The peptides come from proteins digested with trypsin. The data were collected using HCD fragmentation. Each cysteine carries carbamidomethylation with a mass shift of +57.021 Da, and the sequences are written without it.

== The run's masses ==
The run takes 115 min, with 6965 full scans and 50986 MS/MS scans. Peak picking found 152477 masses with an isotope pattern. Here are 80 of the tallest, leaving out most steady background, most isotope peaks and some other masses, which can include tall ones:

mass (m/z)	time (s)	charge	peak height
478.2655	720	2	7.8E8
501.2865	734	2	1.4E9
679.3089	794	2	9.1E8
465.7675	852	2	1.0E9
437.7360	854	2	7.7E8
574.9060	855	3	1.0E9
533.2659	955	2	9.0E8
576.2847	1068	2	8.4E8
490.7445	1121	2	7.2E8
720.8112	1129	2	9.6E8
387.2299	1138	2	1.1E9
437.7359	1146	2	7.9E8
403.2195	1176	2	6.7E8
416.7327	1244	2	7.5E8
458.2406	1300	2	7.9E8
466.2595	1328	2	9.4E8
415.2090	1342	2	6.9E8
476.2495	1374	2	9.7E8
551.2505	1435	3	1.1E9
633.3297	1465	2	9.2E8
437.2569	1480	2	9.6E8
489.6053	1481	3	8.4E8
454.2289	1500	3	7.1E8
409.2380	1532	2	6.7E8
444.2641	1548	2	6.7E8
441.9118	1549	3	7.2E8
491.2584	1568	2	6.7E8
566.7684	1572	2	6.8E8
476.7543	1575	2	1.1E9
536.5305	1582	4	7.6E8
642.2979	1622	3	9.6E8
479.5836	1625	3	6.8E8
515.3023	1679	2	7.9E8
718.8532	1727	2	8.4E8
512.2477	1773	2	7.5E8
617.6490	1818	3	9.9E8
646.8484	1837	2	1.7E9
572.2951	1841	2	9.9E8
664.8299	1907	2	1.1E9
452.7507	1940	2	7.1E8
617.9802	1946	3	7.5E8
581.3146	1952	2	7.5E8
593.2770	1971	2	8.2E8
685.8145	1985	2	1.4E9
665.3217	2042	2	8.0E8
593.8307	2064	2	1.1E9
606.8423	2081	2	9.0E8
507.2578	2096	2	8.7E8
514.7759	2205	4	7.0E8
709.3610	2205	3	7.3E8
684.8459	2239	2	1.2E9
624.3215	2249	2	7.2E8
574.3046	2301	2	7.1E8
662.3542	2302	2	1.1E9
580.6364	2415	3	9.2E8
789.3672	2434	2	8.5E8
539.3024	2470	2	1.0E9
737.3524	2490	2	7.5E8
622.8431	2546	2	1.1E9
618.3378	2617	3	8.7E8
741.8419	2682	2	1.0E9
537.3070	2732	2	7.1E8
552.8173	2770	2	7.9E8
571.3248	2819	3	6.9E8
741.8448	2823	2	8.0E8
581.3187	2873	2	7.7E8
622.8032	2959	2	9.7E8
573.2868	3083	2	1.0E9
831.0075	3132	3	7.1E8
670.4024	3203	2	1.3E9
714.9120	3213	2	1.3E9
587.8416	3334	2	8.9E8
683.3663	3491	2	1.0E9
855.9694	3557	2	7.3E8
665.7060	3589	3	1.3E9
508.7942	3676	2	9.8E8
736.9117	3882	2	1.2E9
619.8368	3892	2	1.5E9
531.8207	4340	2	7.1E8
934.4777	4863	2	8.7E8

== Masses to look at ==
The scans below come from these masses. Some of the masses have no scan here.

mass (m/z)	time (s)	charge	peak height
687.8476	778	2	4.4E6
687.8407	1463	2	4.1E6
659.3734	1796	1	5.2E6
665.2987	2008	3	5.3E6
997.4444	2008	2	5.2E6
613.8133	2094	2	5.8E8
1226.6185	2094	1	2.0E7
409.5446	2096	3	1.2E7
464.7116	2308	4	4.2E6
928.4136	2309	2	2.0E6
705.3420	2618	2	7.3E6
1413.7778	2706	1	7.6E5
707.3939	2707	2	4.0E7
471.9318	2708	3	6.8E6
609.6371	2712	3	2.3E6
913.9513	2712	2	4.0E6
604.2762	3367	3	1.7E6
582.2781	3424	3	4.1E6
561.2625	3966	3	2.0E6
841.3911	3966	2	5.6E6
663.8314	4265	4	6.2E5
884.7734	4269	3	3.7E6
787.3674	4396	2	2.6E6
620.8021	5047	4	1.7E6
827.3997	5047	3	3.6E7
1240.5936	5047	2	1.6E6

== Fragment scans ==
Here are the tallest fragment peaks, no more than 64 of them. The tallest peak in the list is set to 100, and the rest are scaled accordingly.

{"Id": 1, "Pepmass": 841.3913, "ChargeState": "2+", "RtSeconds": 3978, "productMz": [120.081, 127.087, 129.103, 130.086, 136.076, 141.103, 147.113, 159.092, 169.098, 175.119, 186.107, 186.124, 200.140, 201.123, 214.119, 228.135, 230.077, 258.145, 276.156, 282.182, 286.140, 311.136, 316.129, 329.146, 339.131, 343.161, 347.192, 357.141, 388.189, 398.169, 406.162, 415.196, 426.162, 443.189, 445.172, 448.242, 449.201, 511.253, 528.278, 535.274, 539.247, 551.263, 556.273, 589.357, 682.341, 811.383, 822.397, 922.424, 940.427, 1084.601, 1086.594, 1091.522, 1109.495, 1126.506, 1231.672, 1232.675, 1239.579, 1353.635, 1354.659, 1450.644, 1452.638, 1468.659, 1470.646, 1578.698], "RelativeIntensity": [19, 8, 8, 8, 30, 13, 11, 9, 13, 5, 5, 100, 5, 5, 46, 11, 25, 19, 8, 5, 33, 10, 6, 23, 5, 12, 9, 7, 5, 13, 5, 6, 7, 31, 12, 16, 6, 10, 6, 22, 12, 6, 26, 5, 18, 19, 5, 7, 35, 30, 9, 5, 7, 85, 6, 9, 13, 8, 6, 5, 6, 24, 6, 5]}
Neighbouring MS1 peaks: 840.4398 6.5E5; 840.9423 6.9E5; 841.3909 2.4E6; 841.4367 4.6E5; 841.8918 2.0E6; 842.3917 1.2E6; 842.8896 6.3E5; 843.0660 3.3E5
Ranking:
  NVDNIWEEFSTAEK - very strong
Peaks accounted for: {"Imm-F": 120.081, "y1-H2O": 129.103, "y1-NH3": 130.086, "y1": 147.113, "Imm-W": 159.092, "a2": 186.124, "internal NI-CO": 200.140, "b2": 214.119, "internal NI": 228.135, "internal DN": 230.077, "y2-H2O": 258.145, "y2": 276.156, "b3-H2O": 311.136, "internal WE": 316.129, "b3": 329.146, "internal DNI": 343.161, "y3": 347.192, "internal EEF": 406.162, "a4": 415.196, "b4-NH3": 426.162, "b4": 443.189, "internal WEE": 445.172, "y4": 448.242, "a5": 528.278, "y5": 535.274, "b5-NH3": 539.247, "b5": 556.273, "y6": 682.341, "y7": 811.383, "y8-H2O": 922.424, "y8": 940.427, "y9": 1126.506, "y11": 1353.635, "y12-H2O": 1450.644, "y12": 1468.659}

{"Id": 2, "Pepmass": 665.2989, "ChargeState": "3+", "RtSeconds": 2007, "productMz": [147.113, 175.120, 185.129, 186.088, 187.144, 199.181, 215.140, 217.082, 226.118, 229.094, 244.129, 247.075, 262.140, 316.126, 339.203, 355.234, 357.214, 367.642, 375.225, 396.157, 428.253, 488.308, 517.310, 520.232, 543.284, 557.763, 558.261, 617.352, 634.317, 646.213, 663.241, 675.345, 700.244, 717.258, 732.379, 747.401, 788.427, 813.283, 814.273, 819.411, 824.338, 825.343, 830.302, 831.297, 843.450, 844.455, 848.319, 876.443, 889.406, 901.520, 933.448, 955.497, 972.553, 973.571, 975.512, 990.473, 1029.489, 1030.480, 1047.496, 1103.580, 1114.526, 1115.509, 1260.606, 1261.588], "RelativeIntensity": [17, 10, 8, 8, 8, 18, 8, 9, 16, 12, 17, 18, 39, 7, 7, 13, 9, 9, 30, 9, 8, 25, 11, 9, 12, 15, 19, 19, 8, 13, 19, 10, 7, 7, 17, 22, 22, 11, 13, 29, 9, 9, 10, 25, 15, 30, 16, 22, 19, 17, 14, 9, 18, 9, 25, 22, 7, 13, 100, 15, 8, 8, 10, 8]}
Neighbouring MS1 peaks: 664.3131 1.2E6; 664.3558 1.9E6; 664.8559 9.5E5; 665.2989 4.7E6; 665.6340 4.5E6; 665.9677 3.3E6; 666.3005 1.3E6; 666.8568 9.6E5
Ranking:
  MDTSNNAGGVGGNSDELLDK - very strong
Peaks accounted for: {"y1": 147.113, "internal NA": 186.088, "internal DT": 217.082, "internal NN": 229.094, "y2-H2O": 244.129, "b2": 247.075, "y2": 262.140, "internal SNN": 316.126, "y3-H2O": 357.214, "y3": 375.225, "y4": 488.308, "y5": 617.352, "b6-NH3": 646.213, "b6": 663.241, "b7-NH3": 717.258, "y6": 732.379, "y7": 819.411, "b9-NH3": 831.297, "b9": 848.319, "y8": 933.448, "y9": 990.473, "y10-H2O": 1029.489, "y10-NH3": 1030.480, "y10": 1047.496, "y13": 1260.606}
Probable second peptide in the scan: LIQVETEGTIAR [z=2] - y1 175.120, b3 355.234, y5 517.310, y7 747.401, y8 876.443, y9 975.512

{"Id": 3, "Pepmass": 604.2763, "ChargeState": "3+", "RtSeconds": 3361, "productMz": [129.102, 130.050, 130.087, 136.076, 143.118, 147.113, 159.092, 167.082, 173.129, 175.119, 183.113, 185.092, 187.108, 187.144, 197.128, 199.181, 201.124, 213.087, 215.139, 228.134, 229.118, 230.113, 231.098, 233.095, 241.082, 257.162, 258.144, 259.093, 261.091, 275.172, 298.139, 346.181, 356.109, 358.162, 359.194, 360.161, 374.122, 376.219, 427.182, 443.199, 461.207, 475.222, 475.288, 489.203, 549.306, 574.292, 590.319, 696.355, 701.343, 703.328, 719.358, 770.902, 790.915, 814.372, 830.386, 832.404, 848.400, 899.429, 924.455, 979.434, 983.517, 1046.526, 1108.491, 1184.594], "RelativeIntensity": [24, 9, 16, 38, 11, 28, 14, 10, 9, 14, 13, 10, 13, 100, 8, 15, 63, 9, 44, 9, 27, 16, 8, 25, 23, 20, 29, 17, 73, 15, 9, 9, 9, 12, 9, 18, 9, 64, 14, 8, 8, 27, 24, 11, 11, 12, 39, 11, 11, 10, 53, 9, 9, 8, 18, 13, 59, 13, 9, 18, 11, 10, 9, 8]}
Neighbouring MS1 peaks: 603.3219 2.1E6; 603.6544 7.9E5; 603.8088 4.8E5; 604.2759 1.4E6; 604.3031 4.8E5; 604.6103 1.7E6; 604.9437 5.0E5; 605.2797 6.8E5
Ranking:
  TIMEVEEMEEDVTQK - very strong
Peaks accounted for: {"y1-H2O": 129.102, "y1-NH3": 130.087, "y1": 147.113, "internal VT-CO": 173.129, "internal VT-H2O": 183.113, "a2": 187.144, "b2-H2O": 197.128, "internal VT": 201.124, "b2": 215.139, "internal EV": 229.118, "internal TQ": 230.113, "internal EE-CO": 231.098, "internal ME-CO": 233.095, "internal EE-H2O": 241.082, "y2-H2O": 257.162, "y2-NH3": 258.144, "internal EE": 259.093, "internal ME": 261.091, "y2": 275.172, "b3": 346.181, "internal EED-H2O": 356.109, "internal EVE": 358.162, "y3-NH3": 359.194, "internal MEV": 360.161, "internal EED": 374.122, "y3": 376.219, "b4": 475.222, "y4": 475.288, "internal MEVE": 489.203, "b5": 574.292, "y5": 590.319, "y6-H2O": 701.343, "b6": 703.328, "y6": 719.358, "b7-H2O": 814.372, "y7-H2O": 830.386, "y7": 848.400, "y8": 979.434, "y9": 1108.491}

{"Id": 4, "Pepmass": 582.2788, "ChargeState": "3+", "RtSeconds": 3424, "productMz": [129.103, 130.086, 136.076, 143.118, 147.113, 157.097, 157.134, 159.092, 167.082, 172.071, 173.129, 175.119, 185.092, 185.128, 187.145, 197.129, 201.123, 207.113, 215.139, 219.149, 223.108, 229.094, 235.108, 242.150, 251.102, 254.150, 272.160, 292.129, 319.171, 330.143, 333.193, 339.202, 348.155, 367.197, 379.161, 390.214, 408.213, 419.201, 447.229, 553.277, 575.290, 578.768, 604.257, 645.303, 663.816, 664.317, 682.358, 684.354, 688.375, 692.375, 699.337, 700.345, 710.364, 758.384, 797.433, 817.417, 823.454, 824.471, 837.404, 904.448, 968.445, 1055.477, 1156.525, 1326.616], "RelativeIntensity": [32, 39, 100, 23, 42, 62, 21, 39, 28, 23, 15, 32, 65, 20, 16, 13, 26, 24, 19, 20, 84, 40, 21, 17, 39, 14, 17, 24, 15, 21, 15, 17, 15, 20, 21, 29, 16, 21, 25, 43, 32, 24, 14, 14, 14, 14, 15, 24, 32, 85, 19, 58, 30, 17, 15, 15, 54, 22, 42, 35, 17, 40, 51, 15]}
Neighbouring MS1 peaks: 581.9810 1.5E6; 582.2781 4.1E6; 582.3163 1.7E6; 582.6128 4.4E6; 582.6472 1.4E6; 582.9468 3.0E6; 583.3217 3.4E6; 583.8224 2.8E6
Ranking:
  PSYAGITSMHFYGWK - very strong
Peaks accounted for: {"y1-H2O": 129.103, "y1-NH3": 130.086, "Imm-Y": 136.076, "y1": 147.113, "a2": 157.097, "Imm-W": 159.092, "b2-H2O": 167.082, "b2": 185.092, "internal IT-CO": 187.145, "internal IT-H2O": 197.129, "internal YA-CO": 207.113, "internal IT": 215.139, "internal SY-CO": 223.108, "internal YA": 235.108, "internal AGI": 242.150, "internal SY": 251.102, "internal GIT-H2O": 254.150, "internal GIT": 272.160, "internal YAG": 292.129, "b3-H2O": 330.143, "y2": 333.193, "b3": 348.155, "internal SYAG": 379.161, "y3": 390.214, "y4": 553.277, "y9++": 578.768, "y11++": 663.816, "y11++ 13C": 664.317, "y12++": 699.337, "y5": 700.345, "y6": 837.404, "y7": 968.445, "y8": 1055.477, "y9": 1156.525}

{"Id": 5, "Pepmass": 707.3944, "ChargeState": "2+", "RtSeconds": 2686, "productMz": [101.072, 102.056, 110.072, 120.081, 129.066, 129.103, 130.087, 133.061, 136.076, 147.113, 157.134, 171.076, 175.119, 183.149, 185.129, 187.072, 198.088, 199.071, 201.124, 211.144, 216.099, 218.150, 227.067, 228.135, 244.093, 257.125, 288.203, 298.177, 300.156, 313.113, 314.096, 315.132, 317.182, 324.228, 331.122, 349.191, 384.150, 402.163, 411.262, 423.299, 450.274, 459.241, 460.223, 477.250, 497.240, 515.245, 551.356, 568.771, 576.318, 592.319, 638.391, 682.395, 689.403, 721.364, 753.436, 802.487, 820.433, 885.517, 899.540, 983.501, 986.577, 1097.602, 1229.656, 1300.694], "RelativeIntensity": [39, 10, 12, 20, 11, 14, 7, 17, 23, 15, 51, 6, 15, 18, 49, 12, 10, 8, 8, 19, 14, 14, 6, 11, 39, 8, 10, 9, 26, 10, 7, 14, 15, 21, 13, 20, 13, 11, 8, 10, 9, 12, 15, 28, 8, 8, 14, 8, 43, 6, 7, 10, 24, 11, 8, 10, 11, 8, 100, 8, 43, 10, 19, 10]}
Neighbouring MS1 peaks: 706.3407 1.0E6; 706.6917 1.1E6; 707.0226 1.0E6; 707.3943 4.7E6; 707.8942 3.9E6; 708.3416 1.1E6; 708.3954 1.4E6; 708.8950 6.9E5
Ranking:
  IADQSPLIVQMAK - very strong
Peaks accounted for: {"Imm-Q": 101.072, "y1-H2O": 129.103, "y1-NH3": 130.087, "y1": 147.113, "a2": 157.134, "internal PL-CO": 183.149, "b2": 185.129, "internal AD": 187.072, "internal QS-H2O": 198.088, "y2-NH3": 201.124, "internal PL": 211.144, "internal QS": 216.099, "y2": 218.150, "internal VQ": 228.135, "internal DQ": 244.093, "internal SPL": 298.177, "b3": 300.156, "internal DQS-H2O": 313.113, "internal ADQ": 315.132, "internal PLI": 324.228, "internal DQS": 331.122, "y3": 349.191, "internal ADQS": 402.163, "internal SPLI": 411.262, "internal PLIV": 423.299, "y8++": 450.274, "y4-H2O": 459.241, "y4-NH3": 460.223, "y4": 477.250, "b5-H2O": 497.240, "b5": 515.245, "internal PLIVQ": 551.356, "y5": 576.318, "internal PLIVQM": 682.395, "y6": 689.403, "y7": 802.487, "y8": 899.540, "y9": 986.577, "y10-NH3": 1097.602, "y11": 1229.656, "y12": 1300.694}

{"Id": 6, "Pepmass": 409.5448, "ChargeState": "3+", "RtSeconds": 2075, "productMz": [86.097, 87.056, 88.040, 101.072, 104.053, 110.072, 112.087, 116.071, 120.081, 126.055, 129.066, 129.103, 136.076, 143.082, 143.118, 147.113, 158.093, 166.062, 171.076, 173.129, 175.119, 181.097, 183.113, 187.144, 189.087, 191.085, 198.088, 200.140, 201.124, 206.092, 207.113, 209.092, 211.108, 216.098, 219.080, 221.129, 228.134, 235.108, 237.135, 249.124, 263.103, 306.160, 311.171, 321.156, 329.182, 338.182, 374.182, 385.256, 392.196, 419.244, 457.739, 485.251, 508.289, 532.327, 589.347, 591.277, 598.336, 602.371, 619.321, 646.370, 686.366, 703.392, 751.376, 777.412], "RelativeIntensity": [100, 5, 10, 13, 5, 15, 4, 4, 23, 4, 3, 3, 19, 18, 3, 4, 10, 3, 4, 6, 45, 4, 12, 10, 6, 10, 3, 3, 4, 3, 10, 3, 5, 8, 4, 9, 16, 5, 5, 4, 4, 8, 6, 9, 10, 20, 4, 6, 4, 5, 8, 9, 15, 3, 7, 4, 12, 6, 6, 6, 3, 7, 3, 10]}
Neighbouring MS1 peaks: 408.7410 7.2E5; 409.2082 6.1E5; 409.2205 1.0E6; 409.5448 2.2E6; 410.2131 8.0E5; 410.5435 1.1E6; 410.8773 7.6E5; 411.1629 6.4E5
Ranking:
  INTFDQVAYR - very strong
Peaks accounted for: {"Imm-L/I": 86.097, "Imm-N": 87.056, "Imm-D": 88.040, "Imm-Q": 101.072, "Imm-R-NH3": 112.087, "Imm-F": 120.081, "Imm-Y": 136.076, "y1-NH3": 158.093, "y1": 175.119, "internal NT-H2O": 198.088, "a2": 200.140, "internal AY-CO": 207.113, "b2-NH3": 211.108, "internal NT": 216.098, "internal TF-CO": 221.129, "b2": 228.134, "internal AY": 235.108, "internal TF": 249.124, "internal FD": 263.103, "b3-H2O": 311.171, "y2-NH3": 321.156, "b3": 329.182, "y2": 338.182, "y3-NH3": 392.196, "y4": 508.289, "b5": 591.277, "y5-NH3": 619.321, "y6": 751.376}

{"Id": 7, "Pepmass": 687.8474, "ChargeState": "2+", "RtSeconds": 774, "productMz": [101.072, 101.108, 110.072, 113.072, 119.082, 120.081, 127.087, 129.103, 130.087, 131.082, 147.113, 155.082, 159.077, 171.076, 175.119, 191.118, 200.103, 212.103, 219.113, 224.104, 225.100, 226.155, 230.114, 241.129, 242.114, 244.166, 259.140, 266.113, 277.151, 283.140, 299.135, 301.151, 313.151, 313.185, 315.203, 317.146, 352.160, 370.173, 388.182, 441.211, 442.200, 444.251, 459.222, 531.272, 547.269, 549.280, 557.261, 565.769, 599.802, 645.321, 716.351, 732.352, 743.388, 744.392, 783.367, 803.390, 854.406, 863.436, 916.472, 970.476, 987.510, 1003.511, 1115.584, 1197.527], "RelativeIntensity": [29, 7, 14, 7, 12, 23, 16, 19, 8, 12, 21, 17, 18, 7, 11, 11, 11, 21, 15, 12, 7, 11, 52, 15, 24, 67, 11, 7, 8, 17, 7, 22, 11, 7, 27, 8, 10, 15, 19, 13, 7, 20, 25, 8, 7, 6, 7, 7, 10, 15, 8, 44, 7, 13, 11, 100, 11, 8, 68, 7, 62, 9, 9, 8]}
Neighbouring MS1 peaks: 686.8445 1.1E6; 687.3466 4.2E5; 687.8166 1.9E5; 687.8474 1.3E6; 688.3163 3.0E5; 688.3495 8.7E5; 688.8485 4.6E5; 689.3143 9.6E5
Ranking:
  ASTQAIASNSEAPK - very strong
Peaks accounted for: {"Imm-Q": 101.072, "Imm-K": 101.108, "y1-H2O": 129.103, "y1-NH3": 130.087, "a2": 131.082, "y1": 147.113, "b2": 159.077, "internal QA": 200.103, "internal TQ-H2O": 212.103, "y2-H2O": 226.155, "internal TQ": 230.114, "b3-H2O": 242.114, "y2": 244.166, "internal TQA-H2O": 283.140, "internal STQ-H2O": 299.135, "internal TQA": 301.151, "internal QAI": 313.185, "y3": 315.203, "internal STQ": 317.146, "b4-H2O": 370.173, "b4": 388.182, "b5-H2O": 441.211, "y4": 444.251, "b5": 459.222, "y5": 531.272, "y11-H2O++": 549.280, "y12-H2O++": 599.802, "y6": 645.321, "y7": 732.352, "y8": 803.390, "y9": 916.472, "y10-NH3": 970.476, "y10": 987.510}

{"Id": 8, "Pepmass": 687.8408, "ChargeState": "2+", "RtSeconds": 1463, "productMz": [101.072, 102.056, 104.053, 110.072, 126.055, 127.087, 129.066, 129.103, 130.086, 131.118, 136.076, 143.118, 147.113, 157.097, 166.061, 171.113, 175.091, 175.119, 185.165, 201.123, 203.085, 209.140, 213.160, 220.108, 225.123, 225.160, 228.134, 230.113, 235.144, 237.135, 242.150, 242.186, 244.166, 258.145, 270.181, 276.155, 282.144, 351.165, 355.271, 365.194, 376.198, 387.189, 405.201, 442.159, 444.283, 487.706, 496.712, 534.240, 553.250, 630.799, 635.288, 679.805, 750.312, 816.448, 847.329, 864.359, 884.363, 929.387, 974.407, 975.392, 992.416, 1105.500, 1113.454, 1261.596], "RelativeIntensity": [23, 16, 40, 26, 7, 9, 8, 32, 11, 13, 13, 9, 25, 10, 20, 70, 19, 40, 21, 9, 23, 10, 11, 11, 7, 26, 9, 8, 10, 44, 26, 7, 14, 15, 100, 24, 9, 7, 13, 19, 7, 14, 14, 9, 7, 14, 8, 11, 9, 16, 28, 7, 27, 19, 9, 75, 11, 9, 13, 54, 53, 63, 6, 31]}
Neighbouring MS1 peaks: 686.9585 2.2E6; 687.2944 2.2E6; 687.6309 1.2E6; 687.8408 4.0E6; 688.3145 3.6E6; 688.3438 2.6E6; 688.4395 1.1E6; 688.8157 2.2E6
Ranking:
  IGVLQNDTEEEK - very strong
Peaks accounted for: {"Imm-Q": 101.072, "Imm-E": 102.056, "y1-H2O": 129.103, "y1-NH3": 130.086, "a2": 143.118, "y1": 147.113, "internal GV": 157.097, "b2": 171.113, "internal VL-CO": 185.165, "internal VL": 213.160, "internal LQ": 242.150, "a3": 242.186, "y2-H2O": 258.145, "b3": 270.181, "y2": 276.155, "y3-H2O": 387.189, "y3": 405.201, "y8-H2O++": 487.706, "y8++": 496.712, "y4": 534.240, "y9++": 553.250, "y5": 635.288, "y6": 750.312, "y7-NH3": 847.329, "y7": 864.359, "y8-H2O": 974.407, "y8-NH3": 975.392, "y8": 992.416, "y9": 1105.500, "y11": 1261.596}

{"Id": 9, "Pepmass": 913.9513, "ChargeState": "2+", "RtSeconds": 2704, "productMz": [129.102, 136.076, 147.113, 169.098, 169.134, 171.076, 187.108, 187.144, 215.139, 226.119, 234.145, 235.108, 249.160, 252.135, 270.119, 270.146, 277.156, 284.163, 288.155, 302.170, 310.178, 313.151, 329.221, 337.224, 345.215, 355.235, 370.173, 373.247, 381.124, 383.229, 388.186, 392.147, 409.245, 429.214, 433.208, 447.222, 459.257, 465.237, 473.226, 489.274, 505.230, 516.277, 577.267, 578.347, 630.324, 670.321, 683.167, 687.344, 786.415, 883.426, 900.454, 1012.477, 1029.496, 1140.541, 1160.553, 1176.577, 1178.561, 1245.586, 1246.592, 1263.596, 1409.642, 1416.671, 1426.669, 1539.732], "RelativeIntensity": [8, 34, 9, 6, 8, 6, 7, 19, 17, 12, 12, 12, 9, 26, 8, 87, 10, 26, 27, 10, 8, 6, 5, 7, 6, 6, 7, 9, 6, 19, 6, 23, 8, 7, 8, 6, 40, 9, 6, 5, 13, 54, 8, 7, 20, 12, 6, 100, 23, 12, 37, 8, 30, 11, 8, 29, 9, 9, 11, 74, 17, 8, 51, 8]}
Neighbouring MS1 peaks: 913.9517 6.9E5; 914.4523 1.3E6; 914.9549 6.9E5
Ranking:
  VSTLYSFENVGNGPQSK - very strong
Peaks accounted for: {"y1-H2O": 129.102, "Imm-Y": 136.076, "y1": 147.113, "b2-H2O": 169.098, "b2": 187.108, "internal TL-CO": 187.144, "internal TL": 215.139, "internal PQ": 226.119, "y2": 234.145, "internal SF": 235.108, "internal LY-CO": 249.160, "b3-H2O": 270.146, "internal LY": 277.156, "internal STL-H2O": 284.163, "b3": 288.155, "internal STL": 302.170, "internal PQS": 313.151, "internal GPQS": 370.173, "b4-H2O": 383.229, "y4": 459.257, "internal STLY": 465.237, "y5": 516.277, "y6": 630.324, "y7-NH3": 670.321, "y7": 687.344, "y8": 786.415, "y9-NH3": 883.426, "y9": 900.454, "y10-NH3": 1012.477, "y10": 1029.496, "y11": 1176.577, "y12-H2O": 1245.586, "y12-H2O 13C": 1246.592, "y12": 1263.596, "y13-NH3": 1409.642, "y13": 1426.669, "y14": 1539.732}

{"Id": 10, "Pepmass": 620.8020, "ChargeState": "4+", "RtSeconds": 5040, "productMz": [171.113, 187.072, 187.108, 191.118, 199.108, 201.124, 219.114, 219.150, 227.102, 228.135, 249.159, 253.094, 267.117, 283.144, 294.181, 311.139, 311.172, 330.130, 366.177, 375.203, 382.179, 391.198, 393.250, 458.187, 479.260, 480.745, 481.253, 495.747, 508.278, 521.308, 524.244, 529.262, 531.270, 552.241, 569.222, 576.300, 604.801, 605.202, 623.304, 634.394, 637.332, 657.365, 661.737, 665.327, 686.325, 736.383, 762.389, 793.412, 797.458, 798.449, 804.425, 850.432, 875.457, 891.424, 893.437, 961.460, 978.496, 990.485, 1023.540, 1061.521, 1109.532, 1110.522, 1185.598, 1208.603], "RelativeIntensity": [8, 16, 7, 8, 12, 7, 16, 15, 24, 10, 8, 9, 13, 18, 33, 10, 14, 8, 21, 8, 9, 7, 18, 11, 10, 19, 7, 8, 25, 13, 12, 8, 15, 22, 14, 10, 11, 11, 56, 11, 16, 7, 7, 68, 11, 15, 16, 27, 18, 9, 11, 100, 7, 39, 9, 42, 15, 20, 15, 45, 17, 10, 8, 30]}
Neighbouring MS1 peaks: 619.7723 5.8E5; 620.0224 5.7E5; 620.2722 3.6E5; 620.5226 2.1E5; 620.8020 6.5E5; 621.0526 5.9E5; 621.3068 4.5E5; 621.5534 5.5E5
Ranking:
  GELDHLPEVAFYMQGGIDDVFK - very strong
Peaks accounted for: {"internal VA": 171.113, "b2": 187.072, "internal AF-CO": 191.118, "internal PE-CO": 199.108, "internal AF": 219.114, "internal PE": 227.102, "internal GGI": 228.135, "internal DH": 253.094, "internal FY-CO": 283.144, "y2": 294.181, "internal FY": 311.139, "internal DDV": 330.130, "internal LDH": 366.177, "internal AFY": 382.179, "y3": 393.250, "internal LDHL": 479.260, "y9-H2O++": 480.745, "b9++": 495.747, "y4": 508.278, "a5": 524.244, "b10++": 531.270, "b5": 552.241, "b11++": 604.801, "y5": 623.304, "a6": 637.332, "b6": 665.327, "b12++": 686.325, "y6": 736.383, "b7": 762.389, "y7": 793.412, "y8": 850.432, "b8": 891.424, "y9-NH3": 961.460, "y9": 978.496, "b9": 990.485, "b10": 1061.521, "y10": 1109.532, "b11": 1208.603}

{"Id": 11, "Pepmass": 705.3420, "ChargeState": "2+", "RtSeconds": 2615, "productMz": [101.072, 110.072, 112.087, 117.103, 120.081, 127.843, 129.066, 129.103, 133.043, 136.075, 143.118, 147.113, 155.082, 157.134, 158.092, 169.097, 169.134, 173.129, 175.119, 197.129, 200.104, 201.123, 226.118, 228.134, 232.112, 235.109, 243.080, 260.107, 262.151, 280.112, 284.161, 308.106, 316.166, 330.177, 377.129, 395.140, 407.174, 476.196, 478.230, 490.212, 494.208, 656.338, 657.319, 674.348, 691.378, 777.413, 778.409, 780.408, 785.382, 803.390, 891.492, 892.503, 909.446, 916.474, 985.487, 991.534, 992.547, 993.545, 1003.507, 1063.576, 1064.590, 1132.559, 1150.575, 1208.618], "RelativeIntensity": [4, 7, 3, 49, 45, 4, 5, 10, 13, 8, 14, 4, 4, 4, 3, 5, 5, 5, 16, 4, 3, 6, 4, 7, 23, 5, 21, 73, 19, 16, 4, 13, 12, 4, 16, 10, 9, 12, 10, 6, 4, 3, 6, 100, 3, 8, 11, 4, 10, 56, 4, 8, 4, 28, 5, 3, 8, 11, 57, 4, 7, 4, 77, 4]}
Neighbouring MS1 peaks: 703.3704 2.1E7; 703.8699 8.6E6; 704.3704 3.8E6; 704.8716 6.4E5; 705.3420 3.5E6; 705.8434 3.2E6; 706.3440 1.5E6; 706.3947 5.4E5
Ranking: unknown

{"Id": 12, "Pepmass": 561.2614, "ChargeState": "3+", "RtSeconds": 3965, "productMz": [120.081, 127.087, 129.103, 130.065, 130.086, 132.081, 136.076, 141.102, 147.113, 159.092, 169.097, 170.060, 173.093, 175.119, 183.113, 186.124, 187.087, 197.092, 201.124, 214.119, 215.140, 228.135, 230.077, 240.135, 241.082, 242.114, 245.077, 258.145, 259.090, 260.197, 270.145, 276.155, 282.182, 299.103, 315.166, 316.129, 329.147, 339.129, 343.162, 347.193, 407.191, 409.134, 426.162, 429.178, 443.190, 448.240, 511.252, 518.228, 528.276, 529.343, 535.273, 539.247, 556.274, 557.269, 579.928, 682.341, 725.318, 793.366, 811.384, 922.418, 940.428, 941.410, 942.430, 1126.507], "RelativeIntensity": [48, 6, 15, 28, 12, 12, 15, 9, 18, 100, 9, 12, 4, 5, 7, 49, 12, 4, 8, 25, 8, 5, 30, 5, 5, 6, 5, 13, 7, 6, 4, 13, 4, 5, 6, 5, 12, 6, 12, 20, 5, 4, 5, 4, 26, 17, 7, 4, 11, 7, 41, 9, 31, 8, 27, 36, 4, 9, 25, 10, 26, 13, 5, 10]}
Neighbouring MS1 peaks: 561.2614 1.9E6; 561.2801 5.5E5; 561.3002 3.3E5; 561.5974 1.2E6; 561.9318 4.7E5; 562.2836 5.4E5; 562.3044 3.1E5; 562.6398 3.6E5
Same neutral mass as scan 1, in a different charge state and at about the same time. Shared peaks include that scan's y2, y3, y4, y5, y6, y7, y8 and y9.
Ranking:
  NVDNIWEEFSTAEK - very strong
Peaks accounted for: {"Imm-F": 120.081, "y1-H2O": 129.103, "y1-NH3": 130.086, "y1": 147.113, "Imm-W": 159.092, "internal TA": 173.093, "a2": 186.124, "b2-NH3": 197.092, "b2": 214.119, "internal NI": 228.135, "internal DN": 230.077, "internal EE-H2O": 241.082, "y2-H2O": 258.145, "internal EE": 259.090, "y2": 276.155, "internal WE": 316.129, "b3": 329.147, "internal DNI": 343.162, "y3": 347.193, "internal FSTA": 407.191, "b4-NH3": 426.162, "b4": 443.190, "y4": 448.240, "a5": 528.276, "y5": 535.273, "b5-NH3": 539.247, "b5": 556.274, "y6": 682.341, "y7-H2O": 793.366, "y7": 811.384, "y8-H2O": 922.418, "y8": 940.428, "y9": 1126.507}

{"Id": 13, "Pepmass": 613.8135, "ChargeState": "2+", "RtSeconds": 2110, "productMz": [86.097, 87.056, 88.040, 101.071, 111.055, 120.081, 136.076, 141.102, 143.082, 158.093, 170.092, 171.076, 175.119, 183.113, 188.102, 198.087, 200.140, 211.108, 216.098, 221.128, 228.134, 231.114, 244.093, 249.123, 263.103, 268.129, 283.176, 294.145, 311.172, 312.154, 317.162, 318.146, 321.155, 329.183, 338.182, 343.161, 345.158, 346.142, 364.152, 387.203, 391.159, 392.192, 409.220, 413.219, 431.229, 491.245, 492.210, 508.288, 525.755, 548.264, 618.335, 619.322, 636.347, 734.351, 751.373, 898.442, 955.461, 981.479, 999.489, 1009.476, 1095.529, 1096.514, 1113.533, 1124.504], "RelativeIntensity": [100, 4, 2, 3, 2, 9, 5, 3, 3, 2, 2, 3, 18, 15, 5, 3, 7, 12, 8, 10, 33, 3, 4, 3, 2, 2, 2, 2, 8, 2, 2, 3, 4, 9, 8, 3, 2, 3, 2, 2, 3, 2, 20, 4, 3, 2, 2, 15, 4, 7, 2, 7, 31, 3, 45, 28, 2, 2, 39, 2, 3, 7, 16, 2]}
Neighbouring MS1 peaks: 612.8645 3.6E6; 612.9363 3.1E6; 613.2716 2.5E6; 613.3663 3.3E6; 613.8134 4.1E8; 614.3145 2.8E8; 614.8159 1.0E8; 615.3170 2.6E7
The same neutral mass as scan 6, in a different charge state. Recurring here: scan 6's b2, b3, y1, y2, y4 and y6.
Ranking:
  INTFDQVAYR - very strong
Peaks accounted for: {"Imm-L/I": 86.097, "Imm-N": 87.056, "Imm-D": 88.040, "Imm-Q": 101.071, "Imm-F": 120.081, "Imm-Y": 136.076, "y1-NH3": 158.093, "y1": 175.119, "internal NT-CO": 188.102, "internal NT-H2O": 198.087, "a2": 200.140, "b2-NH3": 211.108, "internal NT": 216.098, "internal TF-CO": 221.128, "b2": 228.134, "internal TF-H2O": 231.114, "internal DQ": 244.093, "internal TF": 249.123, "internal FD": 263.103, "b3-H2O": 311.172, "b3-NH3": 312.154, "y2-NH3": 321.155, "b3": 329.183, "y2": 338.182, "internal DQV": 343.161, "internal TFD-H2O": 346.142, "internal TFD": 364.152, "internal FDQ": 391.159, "y3-NH3": 392.192, "y3": 409.220, "y8-H2O++": 491.245, "internal TFDQ": 492.210, "y4": 508.288, "y9-H2O++": 548.264, "y5-NH3": 619.322, "y5": 636.347, "y6-NH3": 734.351, "y6": 751.373, "y7": 898.442, "y8-H2O": 981.479, "y8": 999.489, "y9-H2O": 1095.529, "y9-NH3": 1096.514, "y9": 1113.533}

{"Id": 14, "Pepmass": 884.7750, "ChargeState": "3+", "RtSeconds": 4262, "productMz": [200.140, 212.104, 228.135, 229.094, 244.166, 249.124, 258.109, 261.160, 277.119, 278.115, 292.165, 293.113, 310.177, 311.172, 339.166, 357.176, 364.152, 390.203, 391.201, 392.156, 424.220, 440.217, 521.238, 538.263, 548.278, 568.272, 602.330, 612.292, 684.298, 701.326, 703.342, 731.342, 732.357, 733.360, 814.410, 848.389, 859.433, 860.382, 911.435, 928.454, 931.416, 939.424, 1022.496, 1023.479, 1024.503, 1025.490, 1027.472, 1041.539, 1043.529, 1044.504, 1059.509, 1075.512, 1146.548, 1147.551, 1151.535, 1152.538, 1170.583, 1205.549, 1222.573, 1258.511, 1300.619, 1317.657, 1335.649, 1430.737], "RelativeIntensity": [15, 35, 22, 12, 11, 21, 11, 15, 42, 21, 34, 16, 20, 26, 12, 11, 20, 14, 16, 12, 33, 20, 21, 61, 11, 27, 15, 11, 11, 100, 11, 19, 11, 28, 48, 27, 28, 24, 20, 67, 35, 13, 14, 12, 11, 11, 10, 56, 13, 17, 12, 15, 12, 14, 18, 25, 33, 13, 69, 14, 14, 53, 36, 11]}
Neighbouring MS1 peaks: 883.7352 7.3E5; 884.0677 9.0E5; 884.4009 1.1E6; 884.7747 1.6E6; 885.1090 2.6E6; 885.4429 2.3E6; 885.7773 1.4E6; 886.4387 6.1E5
Ranking:
  YKPNVEQYEAIFELNLYNNYK - very strong
Peaks accounted for: {"internal LN-CO": 200.140, "internal PN": 212.104, "internal LN": 228.135, "internal NN": 229.094, "internal FE-CO": 249.124, "internal EQ": 258.109, "internal IF": 261.160, "internal FE": 277.119, "internal YN": 278.115, "b2": 292.165, "internal YE": 293.113, "y2": 310.177, "internal PNV": 311.172, "internal VEQ-H2O": 339.166, "internal VEQ": 357.176, "internal YEA": 364.152, "internal IFE": 390.203, "internal NLY": 391.201, "internal YNN": 392.156, "y3": 424.220, "internal PNVE": 440.217, "y4-NH3": 521.238, "y4": 538.263, "internal PNVEQ": 568.272, "b5": 602.330, "y5-NH3": 684.298, "y5": 701.326, "internal PNVEQY": 731.342, "b12-NH3++": 733.360, "y6": 814.410, "b7": 859.433, "y7-NH3": 911.435, "y7": 928.454, "b8": 1022.496, "y8-NH3": 1024.503, "y8": 1041.539, "b9": 1151.535, "b9 13C": 1152.538, "y9": 1170.583, "b10-NH3": 1205.549, "b10": 1222.573, "y10-NH3": 1300.619, "y10": 1317.657, "b11": 1335.649, "y11": 1430.737}

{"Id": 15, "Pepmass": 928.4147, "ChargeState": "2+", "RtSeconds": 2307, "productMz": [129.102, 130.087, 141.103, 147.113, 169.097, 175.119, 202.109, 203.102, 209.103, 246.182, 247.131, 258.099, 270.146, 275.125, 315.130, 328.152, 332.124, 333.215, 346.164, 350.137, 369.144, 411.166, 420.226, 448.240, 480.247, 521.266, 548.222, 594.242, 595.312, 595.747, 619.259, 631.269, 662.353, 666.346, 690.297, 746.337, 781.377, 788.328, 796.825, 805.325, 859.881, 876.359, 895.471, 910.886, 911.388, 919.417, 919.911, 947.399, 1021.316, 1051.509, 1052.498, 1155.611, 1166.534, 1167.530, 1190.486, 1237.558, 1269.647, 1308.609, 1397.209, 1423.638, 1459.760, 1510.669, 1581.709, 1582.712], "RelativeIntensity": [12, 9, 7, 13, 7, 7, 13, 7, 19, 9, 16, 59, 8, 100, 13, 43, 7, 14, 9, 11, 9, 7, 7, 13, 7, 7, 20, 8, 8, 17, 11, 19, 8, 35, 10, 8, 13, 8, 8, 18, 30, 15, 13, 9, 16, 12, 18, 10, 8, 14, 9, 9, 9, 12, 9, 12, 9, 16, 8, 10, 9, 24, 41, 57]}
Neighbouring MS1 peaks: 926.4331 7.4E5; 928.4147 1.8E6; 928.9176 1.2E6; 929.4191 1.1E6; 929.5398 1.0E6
Ranking:
  HHASDAADAAQDAFDSVK - very strong
Peaks accounted for: {"y1-H2O": 129.102, "y1-NH3": 130.087, "y1": 147.113, "internal HA": 209.103, "y2": 246.182, "a2": 247.131, "b2": 275.125, "internal AQD": 315.130, "b3-H2O": 328.152, "internal FDS-H2O": 332.124, "y3": 333.215, "b3": 346.164, "internal FDS": 350.137, "internal HASD": 411.166, "y4": 448.240, "b5": 548.222, "y5": 595.312, "b12++": 595.747, "b6": 619.259, "b13++": 631.269, "y6": 666.346, "b7": 690.297, "y7": 781.377, "b16-H2O++": 796.825, "b8": 805.325, "y17++": 859.881, "b9": 876.359, "p-H2O++": 919.417, "p-NH3++": 919.911, "b10": 947.399, "y10": 1051.509, "y11": 1166.534, "y11 13C": 1167.530, "b12": 1190.486, "y12": 1237.558, "y13": 1308.609, "y14": 1423.638, "y15": 1510.669, "y16": 1581.709, "y16 13C": 1582.712}

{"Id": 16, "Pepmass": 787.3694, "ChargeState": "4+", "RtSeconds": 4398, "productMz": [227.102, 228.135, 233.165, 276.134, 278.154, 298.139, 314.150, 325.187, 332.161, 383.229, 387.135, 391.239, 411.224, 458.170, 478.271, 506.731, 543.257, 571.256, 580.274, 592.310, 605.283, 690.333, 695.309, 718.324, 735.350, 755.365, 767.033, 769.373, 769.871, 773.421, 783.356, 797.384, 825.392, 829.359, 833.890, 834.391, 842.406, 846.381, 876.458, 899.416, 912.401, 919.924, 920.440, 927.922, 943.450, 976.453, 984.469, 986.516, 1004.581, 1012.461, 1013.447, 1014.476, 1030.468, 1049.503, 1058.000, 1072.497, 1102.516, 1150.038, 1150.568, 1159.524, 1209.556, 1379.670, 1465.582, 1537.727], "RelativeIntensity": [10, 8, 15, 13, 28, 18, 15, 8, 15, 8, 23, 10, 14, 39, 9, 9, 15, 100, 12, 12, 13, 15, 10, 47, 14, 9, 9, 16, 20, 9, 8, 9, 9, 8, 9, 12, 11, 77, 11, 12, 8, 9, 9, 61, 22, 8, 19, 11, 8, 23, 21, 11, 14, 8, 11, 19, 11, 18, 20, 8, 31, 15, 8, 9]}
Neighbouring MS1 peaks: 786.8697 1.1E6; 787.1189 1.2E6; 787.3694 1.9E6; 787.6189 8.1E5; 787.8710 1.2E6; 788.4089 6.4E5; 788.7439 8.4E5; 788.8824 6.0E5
Ranking: no reliable match
Some peaks fit a peptide that may have been co-isolated: CPEALFQPSFLGMESAGIHETSYNSIMK [z=4] - y2 278.154, b3 387.135, y3 391.239, b4 458.170, y4 478.271, b5 571.256, y5 592.310, b6 718.324, y7 842.406, b7 846.381, y8 943.450, b9 1030.468, y9 1072.497, y10 1209.556, y12 1379.670, y14 1537.727

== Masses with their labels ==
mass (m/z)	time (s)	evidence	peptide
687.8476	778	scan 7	ASTQAIASNSEAPK
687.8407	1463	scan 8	IGVLQNDTEEEK
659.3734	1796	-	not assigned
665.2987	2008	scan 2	MDTSNNAGGVGGNSDELLDK
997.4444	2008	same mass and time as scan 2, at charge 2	MDTSNNAGGVGGNSDELLDK
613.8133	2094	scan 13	INTFDQVAYR
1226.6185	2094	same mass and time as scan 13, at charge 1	INTFDQVAYR
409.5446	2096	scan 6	INTFDQVAYR
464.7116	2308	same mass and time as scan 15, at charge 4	HHASDAADAAQDAFDSVK
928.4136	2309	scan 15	HHASDAADAAQDAFDSVK
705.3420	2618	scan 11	not assigned
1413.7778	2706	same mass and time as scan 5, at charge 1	IADQSPLIVQMAK
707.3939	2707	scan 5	IADQSPLIVQMAK
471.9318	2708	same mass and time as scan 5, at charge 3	IADQSPLIVQMAK
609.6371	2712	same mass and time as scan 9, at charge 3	VSTLYSFENVGNGPQSK
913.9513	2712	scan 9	VSTLYSFENVGNGPQSK
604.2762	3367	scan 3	TIMEVEEMEEDVTQK
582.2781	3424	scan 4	PSYAGITSMHFYGWK
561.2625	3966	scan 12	NVDNIWEEFSTAEK
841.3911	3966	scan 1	NVDNIWEEFSTAEK
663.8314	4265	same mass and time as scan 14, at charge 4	YKPNVEQYEAIFELNLYNNYK
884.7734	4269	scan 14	YKPNVEQYEAIFELNLYNNYK
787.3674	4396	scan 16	not assigned
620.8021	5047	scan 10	GELDHLPEVAFYMQGGIDDVFK
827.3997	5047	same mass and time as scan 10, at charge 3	GELDHLPEVAFYMQGGIDDVFK
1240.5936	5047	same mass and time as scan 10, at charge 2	GELDHLPEVAFYMQGGIDDVFK